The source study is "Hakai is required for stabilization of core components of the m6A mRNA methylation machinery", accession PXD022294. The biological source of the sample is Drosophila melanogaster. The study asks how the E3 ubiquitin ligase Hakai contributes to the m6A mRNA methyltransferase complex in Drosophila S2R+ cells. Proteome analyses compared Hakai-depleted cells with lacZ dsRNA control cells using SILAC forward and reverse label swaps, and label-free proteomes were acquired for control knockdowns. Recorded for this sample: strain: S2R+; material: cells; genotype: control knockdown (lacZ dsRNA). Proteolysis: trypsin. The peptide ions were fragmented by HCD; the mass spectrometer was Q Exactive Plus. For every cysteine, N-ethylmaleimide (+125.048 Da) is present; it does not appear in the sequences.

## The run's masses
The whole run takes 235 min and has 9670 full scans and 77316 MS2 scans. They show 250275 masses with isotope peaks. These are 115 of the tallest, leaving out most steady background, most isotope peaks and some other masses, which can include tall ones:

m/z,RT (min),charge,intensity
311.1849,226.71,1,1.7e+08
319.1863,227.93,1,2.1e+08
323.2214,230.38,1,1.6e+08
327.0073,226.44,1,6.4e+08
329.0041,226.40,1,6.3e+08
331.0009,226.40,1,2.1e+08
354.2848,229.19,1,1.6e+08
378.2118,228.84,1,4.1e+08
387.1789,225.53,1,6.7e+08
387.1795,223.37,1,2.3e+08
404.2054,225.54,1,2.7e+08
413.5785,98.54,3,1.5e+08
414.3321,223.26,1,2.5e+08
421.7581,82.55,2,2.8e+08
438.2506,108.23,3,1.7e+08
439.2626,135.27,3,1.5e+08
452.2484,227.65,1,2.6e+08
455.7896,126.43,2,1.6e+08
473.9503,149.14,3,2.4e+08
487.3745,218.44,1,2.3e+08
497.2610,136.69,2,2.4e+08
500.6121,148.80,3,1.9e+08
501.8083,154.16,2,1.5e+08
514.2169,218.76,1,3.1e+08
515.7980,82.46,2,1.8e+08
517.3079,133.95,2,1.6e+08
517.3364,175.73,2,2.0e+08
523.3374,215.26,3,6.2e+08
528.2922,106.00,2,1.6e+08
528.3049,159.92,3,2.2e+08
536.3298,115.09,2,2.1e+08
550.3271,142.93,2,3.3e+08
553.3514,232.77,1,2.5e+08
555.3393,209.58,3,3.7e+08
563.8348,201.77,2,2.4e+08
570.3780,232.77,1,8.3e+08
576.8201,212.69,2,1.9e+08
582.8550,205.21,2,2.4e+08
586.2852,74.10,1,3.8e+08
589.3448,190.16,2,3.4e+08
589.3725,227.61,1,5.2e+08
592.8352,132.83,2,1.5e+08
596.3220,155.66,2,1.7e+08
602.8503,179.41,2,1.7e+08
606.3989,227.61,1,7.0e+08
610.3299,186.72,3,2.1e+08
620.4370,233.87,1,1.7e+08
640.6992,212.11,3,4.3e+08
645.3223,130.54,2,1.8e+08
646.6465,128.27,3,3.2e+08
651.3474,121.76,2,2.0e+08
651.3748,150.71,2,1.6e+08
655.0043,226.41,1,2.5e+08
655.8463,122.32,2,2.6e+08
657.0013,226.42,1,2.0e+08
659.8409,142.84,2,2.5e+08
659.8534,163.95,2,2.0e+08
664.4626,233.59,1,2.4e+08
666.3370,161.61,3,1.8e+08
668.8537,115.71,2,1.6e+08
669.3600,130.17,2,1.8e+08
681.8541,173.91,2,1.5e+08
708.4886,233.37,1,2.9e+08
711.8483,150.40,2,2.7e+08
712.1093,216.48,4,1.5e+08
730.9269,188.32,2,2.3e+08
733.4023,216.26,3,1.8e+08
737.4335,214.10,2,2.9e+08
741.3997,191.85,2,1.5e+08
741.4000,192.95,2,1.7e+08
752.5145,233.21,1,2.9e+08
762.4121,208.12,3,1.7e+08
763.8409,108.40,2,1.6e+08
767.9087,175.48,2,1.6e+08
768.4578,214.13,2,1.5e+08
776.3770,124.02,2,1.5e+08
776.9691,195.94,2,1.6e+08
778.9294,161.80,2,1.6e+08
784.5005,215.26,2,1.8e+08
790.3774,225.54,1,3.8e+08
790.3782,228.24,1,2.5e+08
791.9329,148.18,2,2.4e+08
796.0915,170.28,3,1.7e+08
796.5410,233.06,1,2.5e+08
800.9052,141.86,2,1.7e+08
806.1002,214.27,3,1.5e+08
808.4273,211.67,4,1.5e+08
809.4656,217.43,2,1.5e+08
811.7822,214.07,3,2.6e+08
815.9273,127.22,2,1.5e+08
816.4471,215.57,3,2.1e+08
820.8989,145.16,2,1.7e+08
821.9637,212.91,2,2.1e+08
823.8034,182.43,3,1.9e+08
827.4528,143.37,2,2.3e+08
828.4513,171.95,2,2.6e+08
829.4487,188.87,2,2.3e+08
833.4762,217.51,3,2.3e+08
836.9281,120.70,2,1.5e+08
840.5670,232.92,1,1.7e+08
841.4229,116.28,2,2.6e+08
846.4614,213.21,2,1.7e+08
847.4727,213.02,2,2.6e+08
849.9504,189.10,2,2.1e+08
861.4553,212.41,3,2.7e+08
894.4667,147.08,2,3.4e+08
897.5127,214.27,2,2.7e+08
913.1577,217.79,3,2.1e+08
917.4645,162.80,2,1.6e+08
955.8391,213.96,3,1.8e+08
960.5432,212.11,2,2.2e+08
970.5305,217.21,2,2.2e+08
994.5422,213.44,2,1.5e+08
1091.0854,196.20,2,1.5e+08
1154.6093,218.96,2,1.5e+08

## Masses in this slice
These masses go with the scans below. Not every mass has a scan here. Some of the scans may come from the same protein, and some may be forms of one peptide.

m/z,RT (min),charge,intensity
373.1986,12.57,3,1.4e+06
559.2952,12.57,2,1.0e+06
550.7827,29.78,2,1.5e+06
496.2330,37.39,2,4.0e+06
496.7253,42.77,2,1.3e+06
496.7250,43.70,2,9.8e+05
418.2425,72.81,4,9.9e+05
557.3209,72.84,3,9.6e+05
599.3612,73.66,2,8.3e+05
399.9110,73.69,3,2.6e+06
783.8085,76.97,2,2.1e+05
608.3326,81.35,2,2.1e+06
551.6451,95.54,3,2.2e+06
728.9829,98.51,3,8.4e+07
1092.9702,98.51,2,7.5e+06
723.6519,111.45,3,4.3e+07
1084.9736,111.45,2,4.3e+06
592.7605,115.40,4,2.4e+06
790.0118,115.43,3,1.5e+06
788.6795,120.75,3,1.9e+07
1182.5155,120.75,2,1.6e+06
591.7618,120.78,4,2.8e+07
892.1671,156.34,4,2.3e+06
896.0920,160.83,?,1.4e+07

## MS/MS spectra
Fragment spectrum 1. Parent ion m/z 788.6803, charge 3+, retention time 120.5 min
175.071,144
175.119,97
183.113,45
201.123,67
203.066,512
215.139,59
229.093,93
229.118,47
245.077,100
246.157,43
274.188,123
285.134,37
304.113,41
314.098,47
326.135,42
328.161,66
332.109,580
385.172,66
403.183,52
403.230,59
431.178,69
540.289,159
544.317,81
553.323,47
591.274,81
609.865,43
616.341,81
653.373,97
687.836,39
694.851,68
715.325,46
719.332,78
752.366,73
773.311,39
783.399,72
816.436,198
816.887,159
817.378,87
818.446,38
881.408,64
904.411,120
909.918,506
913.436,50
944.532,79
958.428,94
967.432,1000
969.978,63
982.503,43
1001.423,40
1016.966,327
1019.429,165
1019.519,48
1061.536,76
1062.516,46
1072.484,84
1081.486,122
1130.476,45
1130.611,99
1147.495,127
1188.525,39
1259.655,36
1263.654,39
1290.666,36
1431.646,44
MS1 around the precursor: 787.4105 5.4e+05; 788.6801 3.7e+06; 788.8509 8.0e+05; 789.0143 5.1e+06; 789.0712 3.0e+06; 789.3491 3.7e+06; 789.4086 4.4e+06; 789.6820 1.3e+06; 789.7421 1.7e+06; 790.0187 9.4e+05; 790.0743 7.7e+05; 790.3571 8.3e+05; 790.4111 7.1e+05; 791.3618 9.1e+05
Labelled peaks:
175.119 → y1 +R
274.188 → y2 +V
403.230 → y3 +E
540.289 → y4 +H
653.373 → y5 +I
816.436 → y6 +Y
944.532 → y7 +K
1130.611 → y8 +W
1259.655 → y9 +E
694.851 → y10++ +E
752.366 → y11++ +D
816.887 → y12++ +E
881.408 → y13++ +E
909.918 → y14++ +G
967.432 → y15++ +D
1016.966 → y16++ +V
1081.486 → y17++ +E
203.066 → b2 +SD
332.109 → b3 +E
431.178 → b4 +V
958.428 → y15-H2O++
1072.484 → y17-H2O++
314.098 → b3-H2O
175.071 → a2
304.113 → a3
403.183 → a4
201.123 → internal-EV-CO
229.118 → internal-EV
245.077 → internal-DE
Best candidate: SDEVDGEEDEEWKYIHEVR
ID confidence: very high
Source protein: 205 kDa microtubule-associated protein (Map205, P23226)

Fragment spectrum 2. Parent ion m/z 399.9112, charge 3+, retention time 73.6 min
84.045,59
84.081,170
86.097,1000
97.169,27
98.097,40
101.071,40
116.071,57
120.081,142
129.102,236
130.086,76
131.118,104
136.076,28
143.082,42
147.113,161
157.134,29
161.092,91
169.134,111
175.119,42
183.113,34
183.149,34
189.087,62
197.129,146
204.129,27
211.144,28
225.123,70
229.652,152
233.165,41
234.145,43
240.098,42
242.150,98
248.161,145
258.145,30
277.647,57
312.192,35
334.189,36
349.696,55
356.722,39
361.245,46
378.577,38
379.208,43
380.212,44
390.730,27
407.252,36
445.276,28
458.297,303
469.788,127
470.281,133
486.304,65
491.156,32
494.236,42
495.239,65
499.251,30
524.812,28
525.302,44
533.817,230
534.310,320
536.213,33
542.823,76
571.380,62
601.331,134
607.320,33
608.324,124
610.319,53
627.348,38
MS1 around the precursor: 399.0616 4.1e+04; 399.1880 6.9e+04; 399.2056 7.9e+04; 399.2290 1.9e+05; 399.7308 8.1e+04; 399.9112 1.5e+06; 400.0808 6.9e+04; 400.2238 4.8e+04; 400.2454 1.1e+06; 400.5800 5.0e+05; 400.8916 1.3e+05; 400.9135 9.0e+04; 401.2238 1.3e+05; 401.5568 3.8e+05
Labelled peaks:
147.113 → y1 +K
248.161 → y2 +T
361.245 → y3 +L
458.297 → y4 +P
229.652 → y4++
571.380 → y5 +L
542.823 → y9++
242.150 → b2 +LQ
499.251 → b4 +QE
627.348 → b5 +K
129.102 → y1-H2O
130.086 → y1-NH3
116.071 → y2-NH3++
469.788 → y8-H2O++
470.281 → y8-NH3++
533.817 → y9-H2O++
534.310 → y9-NH3++
225.123 → b2-NH3
610.319 → b5-NH3
183.149 → internal-LP-CO
211.144 → internal-LP
258.145 → internal-EK
312.192 → internal-PLT
84.045 → imm E-H2O
84.081 → imm K-NH3
86.097 → imm L/I
101.071 → imm Q
Best candidate: LQQEKLPLTK
ID confidence: very high
Source protein: 205 kDa microtubule-associated protein (Map205, P23226)

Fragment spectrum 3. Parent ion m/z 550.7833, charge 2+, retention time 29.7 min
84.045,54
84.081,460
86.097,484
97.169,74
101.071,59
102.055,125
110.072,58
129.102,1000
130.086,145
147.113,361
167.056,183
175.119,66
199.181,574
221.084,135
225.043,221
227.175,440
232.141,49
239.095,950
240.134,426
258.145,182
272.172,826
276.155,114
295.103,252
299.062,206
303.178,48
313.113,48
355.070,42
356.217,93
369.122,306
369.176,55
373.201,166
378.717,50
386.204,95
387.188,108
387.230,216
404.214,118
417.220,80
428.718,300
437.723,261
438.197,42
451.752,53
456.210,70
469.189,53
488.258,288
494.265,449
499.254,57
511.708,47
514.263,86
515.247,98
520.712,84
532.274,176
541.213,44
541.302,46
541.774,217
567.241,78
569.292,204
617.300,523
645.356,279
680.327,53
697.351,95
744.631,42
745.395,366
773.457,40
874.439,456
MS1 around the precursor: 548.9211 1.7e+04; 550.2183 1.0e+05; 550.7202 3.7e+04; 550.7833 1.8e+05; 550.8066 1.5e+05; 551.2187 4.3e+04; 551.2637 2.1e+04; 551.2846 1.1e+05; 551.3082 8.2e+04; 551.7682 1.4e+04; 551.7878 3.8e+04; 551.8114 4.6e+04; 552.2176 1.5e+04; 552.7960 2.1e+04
Labelled peaks:
147.113 → y1 +K
276.155 → y2 +E
404.214 → y3 +Q
532.274 → y4 +Q
645.356 → y5 +L
773.457 → y6 +K
387.230 → y6++
451.752 → y7++ +E
456.210 → b4
569.292 → b5 +L
697.351 → b6 +Q
129.102 → y1-H2O
130.086 → y1-NH3
258.145 → y2-H2O
386.204 → y3-H2O
387.188 → y3-NH3
514.263 → y4-H2O
515.247 → y4-NH3
378.717 → y6-NH3++
438.197 → b4-H2O
680.327 → b6-NH3
84.045 → a1
541.302 → a5
541.774 → prec-H2O++
499.254 → internal-LQQE
84.081 → imm K-NH3
86.097 → imm L/I
101.071 → imm Q
102.055 → imm E
Best candidate: [Gln->pyro-Glu]-QSEKLQQEK
ID confidence: very high
Source protein: 205 kDa microtubule-associated protein (Map205, P23226)

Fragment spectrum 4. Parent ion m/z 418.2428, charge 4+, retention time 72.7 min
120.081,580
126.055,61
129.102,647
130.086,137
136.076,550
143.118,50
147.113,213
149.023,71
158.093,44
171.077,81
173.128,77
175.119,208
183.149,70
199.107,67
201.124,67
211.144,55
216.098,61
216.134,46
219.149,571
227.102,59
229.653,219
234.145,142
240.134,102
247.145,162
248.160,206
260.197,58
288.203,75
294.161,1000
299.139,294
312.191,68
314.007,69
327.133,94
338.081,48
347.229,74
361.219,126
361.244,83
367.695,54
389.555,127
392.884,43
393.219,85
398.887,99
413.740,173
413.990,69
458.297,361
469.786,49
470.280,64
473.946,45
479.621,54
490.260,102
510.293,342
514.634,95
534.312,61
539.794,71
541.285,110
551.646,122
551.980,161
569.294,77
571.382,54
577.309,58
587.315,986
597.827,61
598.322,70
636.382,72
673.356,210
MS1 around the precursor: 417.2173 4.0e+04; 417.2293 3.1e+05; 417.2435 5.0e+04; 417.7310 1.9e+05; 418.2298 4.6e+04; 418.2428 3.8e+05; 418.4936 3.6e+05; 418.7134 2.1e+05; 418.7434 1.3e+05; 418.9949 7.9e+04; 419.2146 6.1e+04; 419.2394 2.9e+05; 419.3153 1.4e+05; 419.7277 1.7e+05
Compared with scan 2, this peptide measures about 472.23 Da heavier. Shared peaks include scan 2's y1, y2, y3, y4, y4++ and y5.
Labelled peaks:
147.113 → y1 +K
248.160 → y2 +T
361.244 → y3 +L
458.297 → y4 +P
229.653 → y4++
571.382 → y5 +L
514.634 → y13+++
216.098 → b2 +QS
129.102 → y1-H2O
130.086 → y1-NH3
469.786 → y8-H2O++
470.280 → y8-NH3++
534.312 → y9-NH3++
327.133 → b3-H2O
569.294 → b5-NH3
541.285 → b9-H2O++
597.827 → b10-H2O++
598.322 → b10-NH3++
413.740 → prec-H2O++++
413.990 → prec-NH3++++
312.191 → internal-PLT
Best candidate: QSEKLQQEKLPLTK
ID confidence: very high
Source protein: 205 kDa microtubule-associated protein (Map205, P23226)

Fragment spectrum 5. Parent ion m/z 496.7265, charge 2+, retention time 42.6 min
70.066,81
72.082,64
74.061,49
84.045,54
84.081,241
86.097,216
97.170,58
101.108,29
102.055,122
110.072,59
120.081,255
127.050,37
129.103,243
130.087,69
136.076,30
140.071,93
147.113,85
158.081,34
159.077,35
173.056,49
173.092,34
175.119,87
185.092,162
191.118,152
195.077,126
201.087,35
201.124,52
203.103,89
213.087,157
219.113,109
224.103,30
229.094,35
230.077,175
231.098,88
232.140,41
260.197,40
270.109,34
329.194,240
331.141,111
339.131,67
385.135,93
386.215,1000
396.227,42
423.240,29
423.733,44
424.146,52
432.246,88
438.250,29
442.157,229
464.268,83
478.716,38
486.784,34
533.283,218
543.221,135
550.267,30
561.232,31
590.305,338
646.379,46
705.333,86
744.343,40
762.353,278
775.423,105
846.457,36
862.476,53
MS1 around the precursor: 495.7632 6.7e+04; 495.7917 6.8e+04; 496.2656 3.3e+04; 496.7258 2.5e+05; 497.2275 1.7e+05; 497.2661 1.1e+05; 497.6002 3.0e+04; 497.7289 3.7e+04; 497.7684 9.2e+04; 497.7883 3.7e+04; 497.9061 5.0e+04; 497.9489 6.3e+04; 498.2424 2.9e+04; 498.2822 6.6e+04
Labelled peaks:
175.119 → y1 +R
232.140 → y2 +G
329.194 → y3 +P
386.215 → y4 +G
533.283 → y5 +F
590.305 → y6 +G
705.333 → y7 +N[Deamidated]
762.353 → y8 +G
231.098 → b2 +ET
213.087 → b2-H2O
270.109 → b3-H2O
385.135 → b4-H2O
442.157 → b5-H2O
102.055 → a1
203.103 → a2
159.077 → internal-TG
173.056 → internal-GN[Deamidated]
230.077 → internal-GN[Deamidated]G
70.066 → imm P
74.061 → imm T
84.045 → imm E-H2O
120.081 → imm F
Best candidate: ETGN[Deamidated]GFGPGR
ID confidence: very high
Source protein: 205 kDa microtubule-associated protein (Map205, P23226)

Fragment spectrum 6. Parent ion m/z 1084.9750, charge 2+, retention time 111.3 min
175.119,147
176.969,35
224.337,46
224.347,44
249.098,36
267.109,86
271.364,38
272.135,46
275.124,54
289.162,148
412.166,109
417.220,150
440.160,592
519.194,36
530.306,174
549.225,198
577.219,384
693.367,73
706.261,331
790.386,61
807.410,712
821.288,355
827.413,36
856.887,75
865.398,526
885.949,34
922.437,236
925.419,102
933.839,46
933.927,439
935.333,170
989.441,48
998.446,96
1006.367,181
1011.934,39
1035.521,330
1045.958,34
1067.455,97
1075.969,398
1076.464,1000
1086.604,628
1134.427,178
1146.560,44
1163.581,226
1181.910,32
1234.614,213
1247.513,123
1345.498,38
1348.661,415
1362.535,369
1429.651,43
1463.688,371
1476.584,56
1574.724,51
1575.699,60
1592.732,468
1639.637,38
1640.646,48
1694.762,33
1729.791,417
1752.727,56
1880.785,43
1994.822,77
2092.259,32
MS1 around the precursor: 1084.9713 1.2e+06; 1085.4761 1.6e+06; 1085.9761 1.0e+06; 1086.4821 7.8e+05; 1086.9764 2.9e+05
Labelled peaks:
175.119 → y1 +R
289.162 → y2 +N
417.220 → y3 +Q
530.306 → y4 +L
693.367 → y5 +Y
807.410 → y6 +N
922.437 → y7 +D
1035.521 → y8 +L
1163.581 → y9 +Q
1234.614 → y10 +A
1348.661 → y11 +N
1463.688 → y12 +D
1592.732 → y13 +E
1729.791 → y14 +H
865.398 → y14++
933.927 → y15++ +H
998.446 → y16++ +E
440.160 → b3 +[Acetyl]-MEH
577.219 → b4 +H
706.261 → b5 +E
821.288 → b6 +D
935.333 → b7 +N
1006.367 → b8 +A
1134.427 → b9 +Q
1247.513 → b10 +L
1362.535 → b11 +D
1476.584 → b12 +N
1639.637 → b13 +Y
1752.727 → b14 +L
1880.785 → b15 +Q
1994.822 → b16 +N
272.135 → y2-NH3
790.386 → y6-NH3
1146.560 → y9-NH3
1574.724 → y13-H2O
1575.699 → y13-NH3
856.887 → y14-NH3++
925.419 → y15-NH3++
989.441 → y16-H2O++
412.166 → a3
549.225 → a4
1075.969 → prec-H2O++
1076.464 → prec-NH3++
249.098 → internal-EH-H2O
267.109 → internal-EH
275.124 → internal-HH
519.194 → internal-HHED
1640.646 → b13 isotope
Best candidate: [Acetyl]-MEHHEDNAQLDNYLQNR
ID confidence: very high
Source protein: 205 kDa microtubule-associated protein (Map205, P23226)

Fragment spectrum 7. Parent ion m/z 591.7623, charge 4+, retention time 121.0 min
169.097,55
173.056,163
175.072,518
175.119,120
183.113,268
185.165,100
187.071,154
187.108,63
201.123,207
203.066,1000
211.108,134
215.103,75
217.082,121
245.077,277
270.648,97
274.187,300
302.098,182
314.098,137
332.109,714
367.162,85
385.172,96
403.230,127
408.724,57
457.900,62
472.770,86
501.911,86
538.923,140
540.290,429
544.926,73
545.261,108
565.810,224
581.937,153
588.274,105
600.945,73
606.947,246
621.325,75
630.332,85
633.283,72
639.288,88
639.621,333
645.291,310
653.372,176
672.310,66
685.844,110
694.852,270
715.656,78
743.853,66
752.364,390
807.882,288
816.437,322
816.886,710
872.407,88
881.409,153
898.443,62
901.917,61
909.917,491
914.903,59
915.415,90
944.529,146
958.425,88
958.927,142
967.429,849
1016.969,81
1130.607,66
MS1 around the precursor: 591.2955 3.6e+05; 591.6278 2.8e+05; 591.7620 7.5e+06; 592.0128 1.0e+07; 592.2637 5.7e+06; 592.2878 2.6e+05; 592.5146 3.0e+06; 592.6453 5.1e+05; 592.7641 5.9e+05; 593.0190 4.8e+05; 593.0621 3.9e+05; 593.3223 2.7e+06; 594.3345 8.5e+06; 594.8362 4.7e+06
The same neutral mass as scan 1, in a different charge state and at about the same time. The peaks in common include scan 1's y8, y10++, y11++, y12++, y13++, y14++, y15++ and y16++.
Labelled peaks:
175.119 → y1 +R
274.187 → y2 +V
403.230 → y3 +E
540.290 → y4 +H
270.648 → y4++
653.372 → y5 +I
816.437 → y6 +Y
408.724 → y6++
944.529 → y7 +K
472.770 → y7++
1130.607 → y8 +W
565.810 → y8++
630.332 → y9++ +E
694.852 → y10++ +E
752.364 → y11++ +D
501.911 → y11+++
816.886 → y12++ +E
544.926 → y12+++
881.409 → y13++ +E
909.917 → y14++ +G
606.947 → y14+++
967.429 → y15++ +D
645.291 → y15+++
1016.969 → y16++ +V
203.066 → b2 +SD
332.109 → b3 +E
621.325 → y9-H2O++
685.844 → y10-H2O++
743.853 → y11-NH3++
807.882 → y12-H2O++
872.407 → y13-H2O++
958.425 → y15-H2O++
958.927 → y15-NH3++
314.098 → b3-H2O
175.072 → a2
173.056 → internal-DG
187.071 → internal-GE
187.108 → internal-VD-CO
215.103 → internal-VD
217.082 → internal-DE-CO
245.077 → internal-DE
302.098 → internal-DGE
545.261 → y12+++ isotope
Best candidate: SDEVDGEEDEEWKYIHEVR
ID confidence: very high
Source protein: 205 kDa microtubule-associated protein (Map205, P23226)

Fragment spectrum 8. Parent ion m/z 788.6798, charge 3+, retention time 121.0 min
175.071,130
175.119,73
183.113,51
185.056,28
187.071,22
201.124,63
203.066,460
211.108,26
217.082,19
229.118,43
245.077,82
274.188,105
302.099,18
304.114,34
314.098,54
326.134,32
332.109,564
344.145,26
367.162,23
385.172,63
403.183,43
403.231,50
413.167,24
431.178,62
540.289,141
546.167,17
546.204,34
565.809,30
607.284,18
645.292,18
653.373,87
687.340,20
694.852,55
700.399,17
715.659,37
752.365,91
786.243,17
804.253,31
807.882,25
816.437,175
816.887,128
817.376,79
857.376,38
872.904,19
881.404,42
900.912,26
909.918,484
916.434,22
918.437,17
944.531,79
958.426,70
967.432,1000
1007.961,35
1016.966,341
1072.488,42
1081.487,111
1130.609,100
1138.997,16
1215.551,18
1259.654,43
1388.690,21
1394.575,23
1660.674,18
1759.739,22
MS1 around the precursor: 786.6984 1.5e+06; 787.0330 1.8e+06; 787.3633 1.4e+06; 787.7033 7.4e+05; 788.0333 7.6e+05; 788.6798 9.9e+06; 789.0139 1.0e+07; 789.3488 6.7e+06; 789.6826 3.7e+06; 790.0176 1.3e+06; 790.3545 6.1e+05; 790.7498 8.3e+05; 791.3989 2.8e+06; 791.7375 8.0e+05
Same precursor as scan 1 and at about the same time. The peaks in common include scan 1's y10++, y11++, y12++, y13++, y14++, y15++, y16++ and y17++.
Labelled peaks:
175.119 → y1 +R
274.188 → y2 +V
403.231 → y3 +E
540.289 → y4 +H
653.373 → y5 +I
816.437 → y6 +Y
944.531 → y7 +K
1130.609 → y8 +W
565.809 → y8++
1259.654 → y9 +E
1388.690 → y10 +E
694.852 → y10++
752.365 → y11++ +D
816.887 → y12++ +E
881.404 → y13++ +E
909.918 → y14++ +G
967.432 → y15++ +D
1016.966 → y16++ +V
1081.487 → y17++ +E
1138.997 → y18++ +D
203.066 → b2 +SD
332.109 → b3 +E
431.178 → b4 +V
546.204 → b5 +D
807.882 → y12-H2O++
900.912 → y14-H2O++
958.426 → y15-H2O++
1007.961 → y16-H2O++
1072.488 → y17-H2O++
185.056 → b2-H2O
314.098 → b3-H2O
413.167 → b4-H2O
175.071 → a2
304.114 → a3
403.183 → a4
187.071 → internal-GE
201.124 → internal-EV-CO
211.108 → internal-EV-H2O
217.082 → internal-DE-CO
229.118 → internal-EV
245.077 → internal-DE
302.099 → internal-DGE
326.134 → internal-DEV-H2O
344.145 → internal-DEV
607.284 → internal-EWKY
Best candidate: SDEVDGEEDEEWKYIHEVR
ID confidence: very high
Source protein: 205 kDa microtubule-associated protein (Map205, P23226)

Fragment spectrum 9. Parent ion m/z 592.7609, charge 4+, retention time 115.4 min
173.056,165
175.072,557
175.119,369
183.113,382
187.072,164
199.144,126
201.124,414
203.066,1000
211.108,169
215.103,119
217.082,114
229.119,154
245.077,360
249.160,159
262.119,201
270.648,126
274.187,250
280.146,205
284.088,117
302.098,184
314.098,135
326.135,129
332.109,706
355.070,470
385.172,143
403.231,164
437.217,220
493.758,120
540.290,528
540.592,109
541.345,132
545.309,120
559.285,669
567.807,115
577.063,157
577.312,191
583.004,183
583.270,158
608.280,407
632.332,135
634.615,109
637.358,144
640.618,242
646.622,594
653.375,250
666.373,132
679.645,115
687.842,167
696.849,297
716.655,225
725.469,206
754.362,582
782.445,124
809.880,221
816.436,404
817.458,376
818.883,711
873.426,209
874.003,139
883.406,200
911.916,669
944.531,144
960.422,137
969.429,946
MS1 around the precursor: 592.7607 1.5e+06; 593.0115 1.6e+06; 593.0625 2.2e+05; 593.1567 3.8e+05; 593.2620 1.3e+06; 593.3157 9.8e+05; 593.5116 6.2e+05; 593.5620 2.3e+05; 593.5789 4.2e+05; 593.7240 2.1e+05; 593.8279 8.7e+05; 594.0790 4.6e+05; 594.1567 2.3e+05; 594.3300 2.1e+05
Compared with scan 7, this peptide measures about 3.99 Da heavier. Recurring here: scan 7's y1, y2, y3, y4, y4++, y5, y6 and y7. Shifted by that mass, divided by the ion's charge: scan 7's y8++ to 567.807, y9++ to 632.332, y10++ to 696.849, y11++ to 754.362, y12++ to 818.883.
Labelled peaks:
175.119 → y1 +R
274.187 → y2 +V
403.231 → y3 +E
540.290 → y4 +H
270.648 → y4++
653.375 → y5 +I
816.436 → y6 +Y
944.531 → y7 +K
567.807 → y8++ +W[Trp->Kynurenin]
632.332 → y9++ +E
696.849 → y10++ +E
754.362 → y11++ +D
818.883 → y12++ +E
883.406 → y13++ +E
911.916 → y14++ +G
608.280 → y14+++
969.429 → y15++ +D
646.622 → y15+++
679.645 → y16+++ +V
203.066 → b2 +SD
332.109 → b3 +E
687.842 → y10-H2O++
809.880 → y12-H2O++
960.422 → y15-H2O++
314.098 → b3-H2O
175.072 → a2
173.056 → internal-DG
187.072 → internal-GE
201.124 → internal-EV-CO
211.108 → internal-EV-H2O
215.103 → internal-VD
217.082 → internal-DE-CO
229.119 → internal-EV
245.077 → internal-DE
284.088 → internal-DGE-H2O
302.098 → internal-DGE
Best candidate: SDEVDGEEDEEW[Trp->Kynurenin]KYIHEVR
ID confidence: high
Source protein: 205 kDa microtubule-associated protein (Map205, P23226)

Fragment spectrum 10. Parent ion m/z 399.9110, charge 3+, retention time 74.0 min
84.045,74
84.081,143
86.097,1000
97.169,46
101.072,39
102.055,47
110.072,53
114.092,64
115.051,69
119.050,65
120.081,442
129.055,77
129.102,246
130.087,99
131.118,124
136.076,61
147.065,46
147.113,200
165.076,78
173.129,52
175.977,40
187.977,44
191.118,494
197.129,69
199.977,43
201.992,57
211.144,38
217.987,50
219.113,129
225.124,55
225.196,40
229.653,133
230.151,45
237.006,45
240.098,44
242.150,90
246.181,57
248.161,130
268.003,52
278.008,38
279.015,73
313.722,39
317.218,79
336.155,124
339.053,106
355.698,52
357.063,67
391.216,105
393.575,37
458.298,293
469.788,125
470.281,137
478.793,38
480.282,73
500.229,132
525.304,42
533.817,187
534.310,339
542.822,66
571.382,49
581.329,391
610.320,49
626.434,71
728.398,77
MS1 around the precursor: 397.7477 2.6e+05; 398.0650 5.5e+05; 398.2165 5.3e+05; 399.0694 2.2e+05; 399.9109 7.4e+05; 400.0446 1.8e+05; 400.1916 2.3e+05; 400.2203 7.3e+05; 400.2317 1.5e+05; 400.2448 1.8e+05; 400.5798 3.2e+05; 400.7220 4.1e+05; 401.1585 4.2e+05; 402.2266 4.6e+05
Same precursor as scan 2 and at about the same time. The peaks in common include that scan's b2, y1, y2, y4, y4++, y5 and y9++.
Labelled peaks:
147.113 → y1 +K
248.161 → y2 +T
458.298 → y4 +PL
229.653 → y4++
571.382 → y5 +L
478.793 → y8++ +QEK
542.822 → y9++ +Q
242.150 → b2 +LQ
129.102 → y1-H2O
130.087 → y1-NH3
230.151 → y2-H2O
469.788 → y8-H2O++
470.281 → y8-NH3++
533.817 → y9-H2O++
534.310 → y9-NH3++
225.124 → b2-NH3
610.320 → b5-NH3
211.144 → internal-LP
84.045 → imm E-H2O
84.081 → imm K-NH3
86.097 → imm L/I
101.072 → imm Q
102.055 → imm E
Best candidate: LQQEKLPLTK
ID confidence: very high
Source protein: 205 kDa microtubule-associated protein (Map205, P23226)

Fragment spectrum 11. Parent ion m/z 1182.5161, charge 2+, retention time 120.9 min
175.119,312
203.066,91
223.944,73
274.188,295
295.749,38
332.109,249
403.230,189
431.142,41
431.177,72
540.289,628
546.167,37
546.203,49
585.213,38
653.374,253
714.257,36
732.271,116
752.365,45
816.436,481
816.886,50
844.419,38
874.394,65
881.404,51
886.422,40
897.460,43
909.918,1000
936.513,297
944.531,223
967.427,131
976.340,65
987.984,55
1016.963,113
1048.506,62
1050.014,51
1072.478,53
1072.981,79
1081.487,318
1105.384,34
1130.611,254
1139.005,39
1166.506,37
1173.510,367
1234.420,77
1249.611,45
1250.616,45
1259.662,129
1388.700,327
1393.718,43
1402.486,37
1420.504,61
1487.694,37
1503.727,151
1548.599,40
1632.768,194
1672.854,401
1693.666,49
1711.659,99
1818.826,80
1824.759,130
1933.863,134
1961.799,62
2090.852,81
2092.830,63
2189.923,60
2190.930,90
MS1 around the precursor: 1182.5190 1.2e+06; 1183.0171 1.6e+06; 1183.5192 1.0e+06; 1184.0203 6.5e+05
Same neutral mass as scan 8, in a different charge state and at about the same time. Shared peaks include scan 8's y11++, y12++, y13++, y14++, y15++, y16++, y17++ and y18++.
Labelled peaks:
175.119 → y1 +R
274.188 → y2 +V
403.230 → y3 +E
540.289 → y4 +H
653.374 → y5 +I
816.436 → y6 +Y
944.531 → y7 +K
1130.611 → y8 +W
1259.662 → y9 +E
1388.700 → y10 +E
1503.727 → y11 +D
752.365 → y11++
1632.768 → y12 +E
816.886 → y12++
881.404 → y13++ +E
1818.826 → y14 +G
909.918 → y14++
1933.863 → y15 +D
967.427 → y15++
1016.963 → y16++ +V
1081.487 → y17++ +E
1139.005 → y18++ +D
203.066 → b2 +SD
332.109 → b3 +E
431.177 → b4 +V
546.203 → b5 +D
732.271 → b7 +GE
976.340 → b9 +ED
1105.384 → b10 +E
1234.420 → b11 +E
1420.504 → b12 +W
1548.599 → b13 +K
1711.659 → b14 +Y
1824.759 → b15 +I
1961.799 → b16 +H
2090.852 → b17 +E
2189.923 → b18 +V
1072.478 → y17-H2O++
1072.981 → y17-NH3++
585.213 → b6-H2O
714.257 → b7-H2O
1402.486 → b12-H2O
1173.510 → prec-H2O++
431.142 → internal-DGEE
2190.930 → b18 isotope
Best candidate: SDEVDGEEDEEWKYIHEVR
ID confidence: very high
Source protein: 205 kDa microtubule-associated protein (Map205, P23226)

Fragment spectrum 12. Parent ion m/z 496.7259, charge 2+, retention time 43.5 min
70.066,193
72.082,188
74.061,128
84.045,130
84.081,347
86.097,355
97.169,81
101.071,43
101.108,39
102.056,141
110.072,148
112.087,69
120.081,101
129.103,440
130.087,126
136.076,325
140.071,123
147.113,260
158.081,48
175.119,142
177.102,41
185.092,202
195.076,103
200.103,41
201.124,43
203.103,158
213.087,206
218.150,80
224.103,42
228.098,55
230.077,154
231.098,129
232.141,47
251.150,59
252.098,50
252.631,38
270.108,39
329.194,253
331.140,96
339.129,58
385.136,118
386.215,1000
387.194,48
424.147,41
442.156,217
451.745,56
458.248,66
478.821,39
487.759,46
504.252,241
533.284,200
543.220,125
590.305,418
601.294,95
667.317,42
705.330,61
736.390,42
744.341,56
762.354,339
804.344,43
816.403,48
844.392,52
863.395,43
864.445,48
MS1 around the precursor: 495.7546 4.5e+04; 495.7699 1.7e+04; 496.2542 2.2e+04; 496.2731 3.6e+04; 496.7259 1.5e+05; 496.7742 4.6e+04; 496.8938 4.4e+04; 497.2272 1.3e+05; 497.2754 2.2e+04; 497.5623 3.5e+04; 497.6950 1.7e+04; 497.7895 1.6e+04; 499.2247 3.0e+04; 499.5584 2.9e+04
The same precursor as scan 5. The peaks in common include that scan's y1, y2, y3, y4, y5, y6, y7 and y8.
Labelled peaks:
175.119 → y1 +R
232.141 → y2 +G
329.194 → y3 +P
386.215 → y4 +G
533.284 → y5 +F
590.305 → y6 +G
705.330 → y7 +N[Deamidated]
762.354 → y8 +G
863.395 → y9 +T
231.098 → b2 +ET
213.087 → b2-H2O
270.108 → b3-H2O
385.136 → b4-H2O
442.156 → b5-H2O
102.056 → a1
203.103 → a2
230.077 → internal-GN[Deamidated]G
70.066 → imm P
74.061 → imm T
84.045 → imm E-H2O
112.087 → imm R-NH3
120.081 → imm F
Best candidate: ETGN[Deamidated]GFGPGR
ID confidence: very high
Source protein: 205 kDa microtubule-associated protein (Map205, P23226)

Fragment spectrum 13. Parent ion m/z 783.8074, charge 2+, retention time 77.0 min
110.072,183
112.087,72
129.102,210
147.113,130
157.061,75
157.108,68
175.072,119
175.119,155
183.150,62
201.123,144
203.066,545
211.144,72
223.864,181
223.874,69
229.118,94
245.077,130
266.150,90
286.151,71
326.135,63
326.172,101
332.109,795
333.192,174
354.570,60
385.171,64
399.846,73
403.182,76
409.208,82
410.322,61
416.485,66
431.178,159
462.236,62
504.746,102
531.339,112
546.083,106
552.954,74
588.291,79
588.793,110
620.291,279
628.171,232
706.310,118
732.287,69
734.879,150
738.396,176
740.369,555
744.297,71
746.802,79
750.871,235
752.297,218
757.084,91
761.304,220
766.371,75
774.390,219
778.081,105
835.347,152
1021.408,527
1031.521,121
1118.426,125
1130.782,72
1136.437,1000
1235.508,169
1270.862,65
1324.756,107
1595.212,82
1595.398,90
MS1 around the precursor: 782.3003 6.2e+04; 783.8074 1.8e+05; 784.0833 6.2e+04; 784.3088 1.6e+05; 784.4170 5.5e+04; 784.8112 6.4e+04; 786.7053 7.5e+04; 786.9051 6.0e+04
Compared with scan 8, this peptide measures about 797.42 Da lighter. Recurring here: that scan's b2, b3 and b4. Shifted by that mass: scan 8's y7 to 147.113 (y1 here), y8 to 333.192 (y2 here), y9 to 462.236 (y3 here).
Labelled peaks:
147.113 → y1 +K
333.192 → y2 +W
462.236 → y3 +E
706.310 → y5 +DE
835.347 → y6 +E
1021.408 → y8 +GE
1136.437 → y9 +D
1235.508 → y10 +V
203.066 → b2 +SD
332.109 → b3 +E
431.178 → b4 +V
129.102 → y1-H2O
1118.426 → y9-H2O
175.072 → a2
403.182 → a4
Best candidate: SDEVDGEEDEEWK
ID confidence: very high
Source protein: 205 kDa microtubule-associated protein (Map205, P23226)

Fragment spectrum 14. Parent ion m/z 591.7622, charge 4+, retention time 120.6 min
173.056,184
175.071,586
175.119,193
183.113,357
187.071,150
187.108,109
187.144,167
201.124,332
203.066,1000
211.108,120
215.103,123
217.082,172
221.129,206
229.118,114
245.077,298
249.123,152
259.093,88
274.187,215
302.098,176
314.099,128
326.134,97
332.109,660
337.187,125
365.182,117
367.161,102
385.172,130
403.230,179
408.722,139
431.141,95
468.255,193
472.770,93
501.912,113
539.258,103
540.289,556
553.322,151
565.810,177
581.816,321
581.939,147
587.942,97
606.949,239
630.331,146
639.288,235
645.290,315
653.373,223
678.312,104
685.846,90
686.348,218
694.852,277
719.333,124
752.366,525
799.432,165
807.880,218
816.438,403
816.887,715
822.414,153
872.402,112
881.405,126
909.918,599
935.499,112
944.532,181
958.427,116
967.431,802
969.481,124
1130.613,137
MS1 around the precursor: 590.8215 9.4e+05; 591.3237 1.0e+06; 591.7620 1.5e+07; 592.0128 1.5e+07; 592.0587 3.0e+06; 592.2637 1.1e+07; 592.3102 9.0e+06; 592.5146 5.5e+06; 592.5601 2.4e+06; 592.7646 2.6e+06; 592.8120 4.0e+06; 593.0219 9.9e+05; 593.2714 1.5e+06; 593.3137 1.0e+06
The same precursor as scan 7 and at about the same time. Recurring here: that scan's y11++, y11+++, y12++, y13++, y14++, y14+++, y15++ and y15+++.
Labelled peaks:
175.119 → y1 +R
274.187 → y2 +V
403.230 → y3 +E
540.289 → y4 +H
653.373 → y5 +I
816.438 → y6 +Y
408.722 → y6++
944.532 → y7 +K
472.770 → y7++
1130.613 → y8 +W
565.810 → y8++
630.331 → y9++ +E
694.852 → y10++ +E
752.366 → y11++ +D
501.912 → y11+++
816.887 → y12++ +E
881.405 → y13++ +E
587.942 → y13+++
909.918 → y14++ +G
606.949 → y14+++
967.431 → y15++ +D
645.290 → y15+++
678.312 → y16+++ +V
203.066 → b2 +SD
332.109 → b3 +E
685.846 → y10-H2O++
807.880 → y12-H2O++
872.402 → y13-H2O++
958.427 → y15-H2O++
314.099 → b3-H2O
175.071 → a2
173.056 → internal-DG
187.071 → internal-GE
187.108 → internal-VD-CO
201.124 → internal-EV-CO
211.108 → internal-EV-H2O
215.103 → internal-VD
217.082 → internal-DE-CO
229.118 → internal-EV
245.077 → internal-DE
259.093 → internal-EE
302.098 → internal-DGE
431.141 → internal-DGEE
Best candidate: SDEVDGEEDEEWKYIHEVR
ID confidence: very high
Source protein: 205 kDa microtubule-associated protein (Map205, P23226)

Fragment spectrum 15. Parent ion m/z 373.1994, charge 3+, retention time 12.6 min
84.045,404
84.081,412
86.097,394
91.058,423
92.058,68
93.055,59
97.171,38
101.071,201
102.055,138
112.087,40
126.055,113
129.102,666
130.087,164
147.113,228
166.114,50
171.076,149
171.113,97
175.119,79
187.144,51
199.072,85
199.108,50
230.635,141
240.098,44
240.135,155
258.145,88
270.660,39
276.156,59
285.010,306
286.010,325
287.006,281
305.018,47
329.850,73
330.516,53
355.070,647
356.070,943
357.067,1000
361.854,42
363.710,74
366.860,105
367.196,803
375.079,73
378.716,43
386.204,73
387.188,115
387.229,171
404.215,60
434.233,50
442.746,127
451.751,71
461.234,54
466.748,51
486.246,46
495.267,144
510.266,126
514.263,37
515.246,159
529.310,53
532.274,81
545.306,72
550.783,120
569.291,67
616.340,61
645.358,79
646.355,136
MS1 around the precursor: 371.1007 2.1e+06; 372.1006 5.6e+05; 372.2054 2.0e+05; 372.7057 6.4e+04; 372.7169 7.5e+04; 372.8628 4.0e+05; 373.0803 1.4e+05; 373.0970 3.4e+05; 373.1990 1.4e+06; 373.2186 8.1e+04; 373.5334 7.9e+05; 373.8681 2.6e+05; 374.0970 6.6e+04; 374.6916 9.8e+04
Against scan 3, the neutral mass is about 17.02 Da heavier. Shared peaks include that scan's y1, y2, y3, y4, y5, y6++ and y7++.
Labelled peaks:
147.113 → y1 +K
276.156 → y2 +E
404.215 → y3 +Q
532.274 → y4 +Q
645.358 → y5 +L
387.229 → y6++ +K
451.751 → y7++ +E
495.267 → y8++ +S
330.516 → y8+++
486.246 → b8++
129.102 → y1-H2O
130.087 → y1-NH3
258.145 → y2-H2O
386.204 → y3-H2O
387.188 → y3-NH3
514.263 → y4-H2O
515.246 → y4-NH3
378.716 → y6-NH3++
442.746 → y7-H2O++
199.072 → b2-NH3
569.291 → b5-NH3
101.071 → a1
367.196 → prec-H2O+++
84.045 → imm E-H2O
84.081 → imm K-NH3
86.097 → imm L/I
102.055 → imm E
Best candidate: QSEKLQQEK
ID confidence: very high
Source protein: 205 kDa microtubule-associated protein (Map205, P23226)

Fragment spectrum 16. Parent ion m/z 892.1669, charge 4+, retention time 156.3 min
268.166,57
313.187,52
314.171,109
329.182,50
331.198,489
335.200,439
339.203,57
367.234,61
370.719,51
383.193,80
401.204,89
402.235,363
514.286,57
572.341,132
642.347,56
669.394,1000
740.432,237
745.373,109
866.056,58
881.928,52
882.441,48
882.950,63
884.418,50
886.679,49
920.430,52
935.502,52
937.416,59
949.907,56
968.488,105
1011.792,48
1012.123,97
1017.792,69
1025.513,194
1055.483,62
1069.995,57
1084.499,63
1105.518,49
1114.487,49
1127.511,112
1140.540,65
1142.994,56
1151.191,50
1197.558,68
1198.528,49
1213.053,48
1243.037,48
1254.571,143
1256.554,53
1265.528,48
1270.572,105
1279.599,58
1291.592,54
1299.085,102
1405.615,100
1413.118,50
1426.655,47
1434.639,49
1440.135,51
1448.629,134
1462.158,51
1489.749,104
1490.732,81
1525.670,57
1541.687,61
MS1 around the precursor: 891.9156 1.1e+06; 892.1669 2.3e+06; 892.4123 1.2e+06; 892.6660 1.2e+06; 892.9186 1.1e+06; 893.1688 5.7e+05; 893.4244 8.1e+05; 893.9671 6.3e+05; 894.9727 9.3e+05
Labelled peaks:
331.198 → y3 +PSK
402.235 → y4 +A
572.341 → y6 +GI
669.394 → y7 +P
335.200 → y7++
740.432 → y8 +A
370.719 → y8++
968.488 → y9 +C
1025.513 → y10 +G
1140.540 → y11 +N[Deamidated]
1197.558 → y12 +G
1254.571 → y13 +G
1426.655 → y15 +AT
1541.687 → y16 +D
1291.592 → y27++
1405.615 → y28++ +C
937.416 → y28+++
1462.158 → y29++ +I
1017.792 → y30+++ +Q
1055.483 → y31+++ +L
1084.499 → y32+++ +S
1127.511 → y33+++ +E
1151.191 → y34+++ +A
314.171 → b3 +LAE
401.204 → b4 +S
514.286 → b5 +L
642.347 → b6 +Q
920.430 → b17++
1069.995 → b20++ +LAD
1105.518 → b21++ +A
1213.053 → b24++ +TGG
1270.572 → b25++ +N[Deamidated]
1299.085 → b26++ +G
1413.118 → b27++ +C
1448.629 → b28++ +A
1525.670 → b30++ +PG
313.187 → y3-H2O
383.193 → b4-H2O
1440.135 → b28-NH3++
268.166 → internal-PGI
329.182 → internal-SLQ
339.203 → internal-APGI
Best candidate: LAESLQICGGAGEHNPHLADATGGN[Deamidated]GCAPGIAPSK via the M+1 peak
ID confidence: high
Source protein: 205 kDa microtubule-associated protein (Map205, P23226)

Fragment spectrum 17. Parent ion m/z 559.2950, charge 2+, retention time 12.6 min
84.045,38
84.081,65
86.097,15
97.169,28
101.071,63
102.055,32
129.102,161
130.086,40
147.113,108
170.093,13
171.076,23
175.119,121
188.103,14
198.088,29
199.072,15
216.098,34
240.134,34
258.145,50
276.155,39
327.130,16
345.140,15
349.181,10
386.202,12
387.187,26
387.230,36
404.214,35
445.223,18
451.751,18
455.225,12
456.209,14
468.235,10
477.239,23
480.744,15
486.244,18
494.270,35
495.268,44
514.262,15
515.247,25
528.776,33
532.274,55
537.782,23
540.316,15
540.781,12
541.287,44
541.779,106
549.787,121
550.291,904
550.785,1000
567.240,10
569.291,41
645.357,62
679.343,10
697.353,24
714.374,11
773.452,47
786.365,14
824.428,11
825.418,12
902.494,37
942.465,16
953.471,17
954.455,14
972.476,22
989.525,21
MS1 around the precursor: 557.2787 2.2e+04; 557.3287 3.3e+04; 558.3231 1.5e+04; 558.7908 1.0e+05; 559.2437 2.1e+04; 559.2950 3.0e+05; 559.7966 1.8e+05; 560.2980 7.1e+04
Same neutral mass as scan 15, at another charge and at about the same time. Shared peaks include scan 15's y1, y2, y3, y4, y5, y6++, y7++ and y8++.
Labelled peaks:
147.113 → y1 +K
276.155 → y2 +E
404.214 → y3 +Q
532.274 → y4 +Q
645.357 → y5 +L
773.452 → y6 +K
387.230 → y6++
902.494 → y7 +E
451.751 → y7++
989.525 → y8 +S
495.268 → y8++
216.098 → b2 +QS
345.140 → b3 +E
714.374 → b6 +KLQ
486.244 → b8++ +QE
129.102 → y1-H2O
130.086 → y1-NH3
258.145 → y2-H2O
386.202 → y3-H2O
387.187 → y3-NH3
514.262 → y4-H2O
515.247 → y4-NH3
198.088 → b2-H2O
199.072 → b2-NH3
327.130 → b3-H2O
455.225 → b4-H2O
456.209 → b4-NH3
569.291 → b5-NH3
697.353 → b6-NH3
349.181 → b6-NH3++
824.428 → b7-H2O
825.418 → b7-NH3
953.471 → b8-H2O
954.455 → b8-NH3
477.239 → b8-H2O++
101.071 → a1
188.103 → a2
550.291 → prec-H2O++
550.785 → prec-NH3++
84.045 → imm E-H2O
84.081 → imm K-NH3
86.097 → imm L/I
102.055 → imm E
Best candidate: QSEKLQQEK
ID confidence: very high
Source protein: 205 kDa microtubule-associated protein (Map205, P23226)

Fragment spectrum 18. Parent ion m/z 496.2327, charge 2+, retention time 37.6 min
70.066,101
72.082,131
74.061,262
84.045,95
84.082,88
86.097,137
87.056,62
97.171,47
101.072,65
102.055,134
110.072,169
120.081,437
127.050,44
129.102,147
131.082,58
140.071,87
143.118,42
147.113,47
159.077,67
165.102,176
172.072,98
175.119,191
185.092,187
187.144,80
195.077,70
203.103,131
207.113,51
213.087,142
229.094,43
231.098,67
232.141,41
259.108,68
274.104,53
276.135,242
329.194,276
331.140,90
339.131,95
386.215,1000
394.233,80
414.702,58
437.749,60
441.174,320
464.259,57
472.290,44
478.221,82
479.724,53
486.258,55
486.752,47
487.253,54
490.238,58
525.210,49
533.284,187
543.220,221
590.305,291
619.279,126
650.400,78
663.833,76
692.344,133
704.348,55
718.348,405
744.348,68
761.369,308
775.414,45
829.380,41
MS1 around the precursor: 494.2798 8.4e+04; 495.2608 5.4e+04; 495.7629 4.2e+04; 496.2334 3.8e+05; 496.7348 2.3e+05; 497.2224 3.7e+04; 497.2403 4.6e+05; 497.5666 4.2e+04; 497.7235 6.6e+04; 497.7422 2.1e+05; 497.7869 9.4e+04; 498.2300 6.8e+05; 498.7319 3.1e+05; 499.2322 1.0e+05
Relative to scan 12, this peptide measures about 0.99 Da lighter. The peaks in common include scan 12's b2, y1, y2, y3, y4, y5 and y6. Moved by the same mass: that scan's y7 to 704.348, y8 to 761.369.
Labelled peaks:
175.119 → y1 +R
232.141 → y2 +G
329.194 → y3 +P
386.215 → y4 +G
533.284 → y5 +F
590.305 → y6 +G
704.348 → y7 +N
761.369 → y8 +G
231.098 → b2 +ET
744.348 → y8-NH3
213.087 → b2-H2O
441.174 → b5-H2O
102.055 → a1
203.103 → a2
131.082 → internal-TG-CO
159.077 → internal-TG
172.072 → internal-GN
229.094 → internal-GNG
70.066 → imm P
74.061 → imm T
84.045 → imm E-H2O
87.056 → imm N
120.081 → imm F
Best candidate: ETGNGFGPGR
ID confidence: very high
Source protein: 205 kDa microtubule-associated protein (Map205, P23226)

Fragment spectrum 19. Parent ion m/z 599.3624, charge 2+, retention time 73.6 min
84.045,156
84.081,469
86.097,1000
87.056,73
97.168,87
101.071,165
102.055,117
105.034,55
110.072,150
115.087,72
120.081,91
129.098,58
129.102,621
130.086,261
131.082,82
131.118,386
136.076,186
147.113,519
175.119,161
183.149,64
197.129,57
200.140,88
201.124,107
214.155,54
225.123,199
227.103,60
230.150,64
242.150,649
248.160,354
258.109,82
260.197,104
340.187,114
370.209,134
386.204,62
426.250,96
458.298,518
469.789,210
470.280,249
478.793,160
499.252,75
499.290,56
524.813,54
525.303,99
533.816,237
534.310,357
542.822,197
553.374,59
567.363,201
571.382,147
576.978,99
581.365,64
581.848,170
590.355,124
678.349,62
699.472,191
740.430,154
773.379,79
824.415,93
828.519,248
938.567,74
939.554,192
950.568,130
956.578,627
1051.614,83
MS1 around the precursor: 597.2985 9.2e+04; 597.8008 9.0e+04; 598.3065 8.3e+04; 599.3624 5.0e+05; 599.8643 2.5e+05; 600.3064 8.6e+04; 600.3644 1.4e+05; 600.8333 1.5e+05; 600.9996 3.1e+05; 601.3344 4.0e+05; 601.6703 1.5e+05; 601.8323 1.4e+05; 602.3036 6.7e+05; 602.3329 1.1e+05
Same neutral mass as scan 10, at another charge and at about the same time. Recurring here: that scan's b2, y1, y2, y4, y5, y8++ and y9++.
Labelled peaks:
147.113 → y1 +K
248.160 → y2 +T
458.298 → y4 +PL
571.382 → y5 +L
699.472 → y6 +K
828.519 → y7 +E
956.578 → y8 +Q
478.793 → y8++
542.822 → y9++ +Q
242.150 → b2 +LQ
370.209 → b3 +Q
499.252 → b4 +E
740.430 → b6 +KL
950.568 → b8 +PL
1051.614 → b9 +T
129.102 → y1-H2O
130.086 → y1-NH3
230.150 → y2-H2O
553.374 → y5-H2O
938.567 → y8-H2O
939.554 → y8-NH3
469.789 → y8-H2O++
470.280 → y8-NH3++
533.816 → y9-H2O++
534.310 → y9-NH3++
225.123 → b2-NH3
214.155 → a2
590.355 → prec-H2O++
258.109 → internal-QE
386.204 → internal-QEK
499.290 → internal-QEKL
84.045 → imm E-H2O
84.081 → imm K-NH3
86.097 → imm L/I
101.071 → imm Q
102.055 → imm E
Best candidate: LQQEKLPLTK
ID confidence: very high
Source protein: 205 kDa microtubule-associated protein (Map205, P23226)

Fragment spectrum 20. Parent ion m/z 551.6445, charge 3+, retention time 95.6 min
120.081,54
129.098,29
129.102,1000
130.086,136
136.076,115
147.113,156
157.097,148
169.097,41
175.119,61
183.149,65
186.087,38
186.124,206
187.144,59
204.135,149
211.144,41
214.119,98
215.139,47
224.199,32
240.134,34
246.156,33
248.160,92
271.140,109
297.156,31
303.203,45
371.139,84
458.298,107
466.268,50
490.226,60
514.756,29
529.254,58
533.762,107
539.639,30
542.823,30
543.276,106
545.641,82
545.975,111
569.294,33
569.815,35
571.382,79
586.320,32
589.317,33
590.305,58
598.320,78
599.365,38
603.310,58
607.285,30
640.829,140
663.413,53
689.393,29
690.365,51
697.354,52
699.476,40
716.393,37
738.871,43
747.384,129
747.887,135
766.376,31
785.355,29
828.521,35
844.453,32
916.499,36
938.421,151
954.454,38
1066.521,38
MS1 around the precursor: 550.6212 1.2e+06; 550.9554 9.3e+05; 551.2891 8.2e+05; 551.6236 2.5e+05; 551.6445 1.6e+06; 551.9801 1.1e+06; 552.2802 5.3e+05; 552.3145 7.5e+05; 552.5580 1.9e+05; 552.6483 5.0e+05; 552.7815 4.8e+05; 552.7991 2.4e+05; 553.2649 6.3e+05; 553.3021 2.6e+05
Relative to scan 4, this peptide measures about 17.03 Da lighter. The peaks in common include scan 4's y1, y2, y4 and y5.
Labelled peaks:
147.113 → y1 +K
248.160 → y2 +T
458.298 → y4 +PL
571.382 → y5 +L
699.476 → y6 +K
828.521 → y7 +E
542.823 → y9++ +QQ
599.365 → y10++ +L
663.413 → y11++ +K
569.294 → b5
697.354 → b6 +Q
954.454 → b8 +QE
598.320 → b10++ +KL
129.102 → y1-H2O
130.086 → y1-NH3
589.317 → b10-H2O++
545.641 → prec-H2O+++
545.975 → prec-NH3+++
Best candidate: [Gln->pyro-Glu]-QSEKLQQEKLPLTK
ID confidence: very high
Source protein: 205 kDa microtubule-associated protein (Map205, P23226)
Further peaks fit a co-eluting peptide: GVNVTLKGDANDYVGK, charge 3, m/z 550.62; its peaks: b2 157.097, y2 204.135, b3 271.140, y3 303.203, y4 466.268, y7 766.376, y9 938.421, y10 1066.521

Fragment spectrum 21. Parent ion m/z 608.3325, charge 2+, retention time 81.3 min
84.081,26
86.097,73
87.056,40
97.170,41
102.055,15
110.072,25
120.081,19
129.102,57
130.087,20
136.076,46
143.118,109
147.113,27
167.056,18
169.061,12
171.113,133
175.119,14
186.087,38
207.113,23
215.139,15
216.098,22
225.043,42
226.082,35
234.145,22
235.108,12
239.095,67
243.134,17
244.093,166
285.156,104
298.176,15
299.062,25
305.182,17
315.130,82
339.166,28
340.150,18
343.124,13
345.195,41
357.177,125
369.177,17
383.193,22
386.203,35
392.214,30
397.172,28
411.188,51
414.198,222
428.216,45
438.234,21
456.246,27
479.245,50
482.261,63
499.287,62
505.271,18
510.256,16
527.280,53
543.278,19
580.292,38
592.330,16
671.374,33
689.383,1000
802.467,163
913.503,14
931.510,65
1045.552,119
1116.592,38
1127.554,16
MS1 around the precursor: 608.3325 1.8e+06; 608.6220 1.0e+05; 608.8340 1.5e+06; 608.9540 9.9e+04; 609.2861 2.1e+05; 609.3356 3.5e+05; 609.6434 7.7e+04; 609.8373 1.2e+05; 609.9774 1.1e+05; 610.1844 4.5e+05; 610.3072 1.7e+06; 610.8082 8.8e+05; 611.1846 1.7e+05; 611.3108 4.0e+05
Labelled peaks:
147.113 → y1 +K
234.145 → y2 +S
305.182 → y3 +A
392.214 → y4 +S
479.245 → y5 +S
592.330 → y6 +L
689.383 → y7 +P
345.195 → y7++
802.467 → y8 +I
931.510 → y9 +E
1045.552 → y10 +N
1116.592 → y11 +A
171.113 → b2 +VA
285.156 → b3 +N
414.198 → b4 +E
527.280 → b5 +I
129.102 → y1-H2O
130.087 → y1-NH3
671.374 → y7-H2O
913.503 → y9-H2O
397.172 → b4-NH3
510.256 → b5-NH3
143.118 → a2
386.203 → a4
499.287 → a5
186.087 → internal-AN
215.139 → internal-EI-CO
216.098 → internal-NE-CO
226.082 → internal-NE-H2O
243.134 → internal-EI
244.093 → internal-NE
298.176 → internal-PLS
315.130 → internal-ANE
339.166 → internal-NEI-H2O
357.177 → internal-NEI
428.216 → internal-ANEI
456.246 → internal-PLSSA
543.278 → internal-PLSSAS
84.081 → imm K-NH3
86.097 → imm L/I
87.056 → imm N
102.055 → imm E
Best candidate: VANEIPLSSASK
ID confidence: very high
Source protein: a variant or close relative of 205 kDa microtubule-associated protein (Map205, P23226)

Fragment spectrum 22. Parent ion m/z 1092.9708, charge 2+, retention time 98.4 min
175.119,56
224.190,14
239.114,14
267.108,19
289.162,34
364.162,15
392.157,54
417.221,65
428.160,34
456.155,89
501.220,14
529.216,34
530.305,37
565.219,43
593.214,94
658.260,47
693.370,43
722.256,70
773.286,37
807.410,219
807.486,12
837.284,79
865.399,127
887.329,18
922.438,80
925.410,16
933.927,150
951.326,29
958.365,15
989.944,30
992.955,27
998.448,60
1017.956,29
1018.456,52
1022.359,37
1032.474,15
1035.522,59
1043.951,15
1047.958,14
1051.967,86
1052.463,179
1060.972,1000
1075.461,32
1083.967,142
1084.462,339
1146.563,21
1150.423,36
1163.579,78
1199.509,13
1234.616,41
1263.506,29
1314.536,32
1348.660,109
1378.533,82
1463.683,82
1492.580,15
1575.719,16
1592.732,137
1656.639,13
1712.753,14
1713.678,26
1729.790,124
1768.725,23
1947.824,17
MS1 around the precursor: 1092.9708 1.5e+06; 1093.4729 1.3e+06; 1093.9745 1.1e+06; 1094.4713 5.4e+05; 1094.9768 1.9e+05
Against scan 6, this peptide measures about 15.99 Da heavier. Recurring here: scan 6's y10, y11, y12, y13, y14, y14++, y15++ and y16++. Moved by the same mass: scan 6's b3 to 456.155, b4 to 593.214, b5 to 722.256, b6 to 837.284, b7 to 951.326.
Labelled peaks:
175.119 → y1 +R
289.162 → y2 +N
417.221 → y3 +Q
530.305 → y4 +L
693.370 → y5 +Y
807.410 → y6 +N
922.438 → y7 +D
1035.522 → y8 +L
1163.579 → y9 +Q
1234.616 → y10 +A
1348.660 → y11 +N
1463.683 → y12 +D
1592.732 → y13 +E
1729.790 → y14 +H
865.399 → y14++
933.927 → y15++ +H
998.448 → y16++ +E
456.155 → b3 +[Acetyl]-M[Oxidation]EH
593.214 → b4 +H
722.256 → b5 +E
837.284 → b6 +D
951.326 → b7 +N
1022.359 → b8 +A
1150.423 → b9 +Q
1263.506 → b10 +L
1378.533 → b11 +D
1492.580 → b12 +N
1768.725 → b14 +YL
1146.563 → y9-NH3
1712.753 → y14-NH3
925.410 → y15-NH3++
989.944 → y16-NH3++
392.157 → b3-CH4SO
529.216 → b4-CH4SO
658.260 → b5-CH4SO
773.286 → b6-CH4SO
887.329 → b7-CH4SO
958.365 → b8-CH4SO
1199.509 → b10-CH4SO
1314.536 → b11-CH4SO
428.160 → a3
565.219 → a4
1060.972 → prec-CH4SO++
1083.967 → prec-H2O++
1084.462 → prec-NH3++
239.114 → internal-EH-CO
267.108 → internal-EH
Best candidate: [Acetyl]-M[Oxidation]EHHEDNAQLDNYLQNR
ID confidence: very high
Source protein: 205 kDa microtubule-associated protein (Map205, P23226)

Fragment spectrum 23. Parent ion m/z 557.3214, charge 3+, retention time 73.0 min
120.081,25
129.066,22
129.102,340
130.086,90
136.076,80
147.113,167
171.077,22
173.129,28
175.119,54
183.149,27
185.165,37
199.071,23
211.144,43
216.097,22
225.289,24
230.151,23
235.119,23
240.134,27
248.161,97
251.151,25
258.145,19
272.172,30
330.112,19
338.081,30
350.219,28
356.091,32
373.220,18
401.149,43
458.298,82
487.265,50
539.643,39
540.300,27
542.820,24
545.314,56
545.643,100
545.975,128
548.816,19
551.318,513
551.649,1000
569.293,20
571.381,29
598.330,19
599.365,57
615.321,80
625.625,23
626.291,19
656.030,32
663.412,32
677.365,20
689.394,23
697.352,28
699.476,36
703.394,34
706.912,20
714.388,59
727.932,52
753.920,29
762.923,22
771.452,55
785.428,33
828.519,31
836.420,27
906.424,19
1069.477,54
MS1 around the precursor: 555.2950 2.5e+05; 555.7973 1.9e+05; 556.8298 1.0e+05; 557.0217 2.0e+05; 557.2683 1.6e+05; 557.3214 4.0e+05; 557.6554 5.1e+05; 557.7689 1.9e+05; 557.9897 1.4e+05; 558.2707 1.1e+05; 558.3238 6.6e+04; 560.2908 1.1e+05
Same neutral mass as scan 4, in a different charge state and at about the same time. Recurring here: scan 4's b2, y1, y2, y4 and y5.
Labelled peaks:
147.113 → y1 +K
248.161 → y2 +T
458.298 → y4 +PL
571.381 → y5 +L
699.476 → y6 +K
828.519 → y7 +E
542.820 → y9++ +QQ
599.365 → y10++ +L
663.412 → y11++ +K
727.932 → y12++ +E
771.452 → y13++ +S
216.097 → b2 +QS
129.102 → y1-H2O
130.086 → y1-NH3
230.151 → y2-H2O
199.071 → b2-NH3
569.293 → b5-NH3
697.352 → b6-NH3
703.394 → b12-NH3++
753.920 → b13-NH3++
551.318 → prec-H2O+++
551.649 → prec-NH3+++
183.149 → internal-LP-CO
211.144 → internal-LP
240.134 → internal-EK-H2O
258.145 → internal-EK
Best candidate: QSEKLQQEKLPLTK
ID confidence: very high
Source protein: 205 kDa microtubule-associated protein (Map205, P23226)

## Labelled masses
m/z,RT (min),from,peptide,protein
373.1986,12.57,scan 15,QSEKLQQEK,Map205
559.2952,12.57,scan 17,QSEKLQQEK,Map205
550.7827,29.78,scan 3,[Gln->pyro-Glu]-QSEKLQQEK,Map205
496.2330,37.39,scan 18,ETGNGFGPGR,Map205
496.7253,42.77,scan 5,ETGN[Deamidated]GFGPGR,Map205
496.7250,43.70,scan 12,ETGN[Deamidated]GFGPGR,Map205
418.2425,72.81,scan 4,QSEKLQQEKLPLTK,Map205
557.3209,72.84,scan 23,QSEKLQQEKLPLTK,Map205
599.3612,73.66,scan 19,LQQEKLPLTK,Map205
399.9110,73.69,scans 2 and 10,LQQEKLPLTK,Map205
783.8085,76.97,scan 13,SDEVDGEEDEEWK,Map205
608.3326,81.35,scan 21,VANEIPLSSASK,a variant or close relative of Map205
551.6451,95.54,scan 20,[Gln->pyro-Glu]-QSEKLQQEKLPLTK,Map205
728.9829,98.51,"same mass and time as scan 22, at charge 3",[Acetyl]-M[Oxidation]EHHEDNAQLDNYLQNR,Map205
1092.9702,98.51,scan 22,[Acetyl]-M[Oxidation]EHHEDNAQLDNYLQNR,Map205
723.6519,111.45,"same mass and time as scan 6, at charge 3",[Acetyl]-MEHHEDNAQLDNYLQNR,Map205
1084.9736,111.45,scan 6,[Acetyl]-MEHHEDNAQLDNYLQNR,Map205
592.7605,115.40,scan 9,SDEVDGEEDEEW[Trp->Kynurenin]KYIHEVR,Map205
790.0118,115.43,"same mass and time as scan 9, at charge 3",SDEVDGEEDEEW[Trp->Kynurenin]KYIHEVR,Map205
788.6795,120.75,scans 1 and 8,SDEVDGEEDEEWKYIHEVR,Map205
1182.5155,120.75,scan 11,SDEVDGEEDEEWKYIHEVR,Map205
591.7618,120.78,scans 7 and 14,SDEVDGEEDEEWKYIHEVR,Map205
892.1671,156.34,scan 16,LAESLQICGGAGEHNPHLADATGGN[Deamidated]GCAPGIAPSK via the M+1 peak,Map205
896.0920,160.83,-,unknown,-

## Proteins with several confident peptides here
- Scans 1, 2, 3, 4, 5, 6, 7, 8, 9, 10, 11, 12, 13, 14, 15, 16, 17, 18, 19, 20, 21, 22 and 23: 9 peptides of 205 kDa microtubule-associated protein (Map205, P23226) or of its close relatives.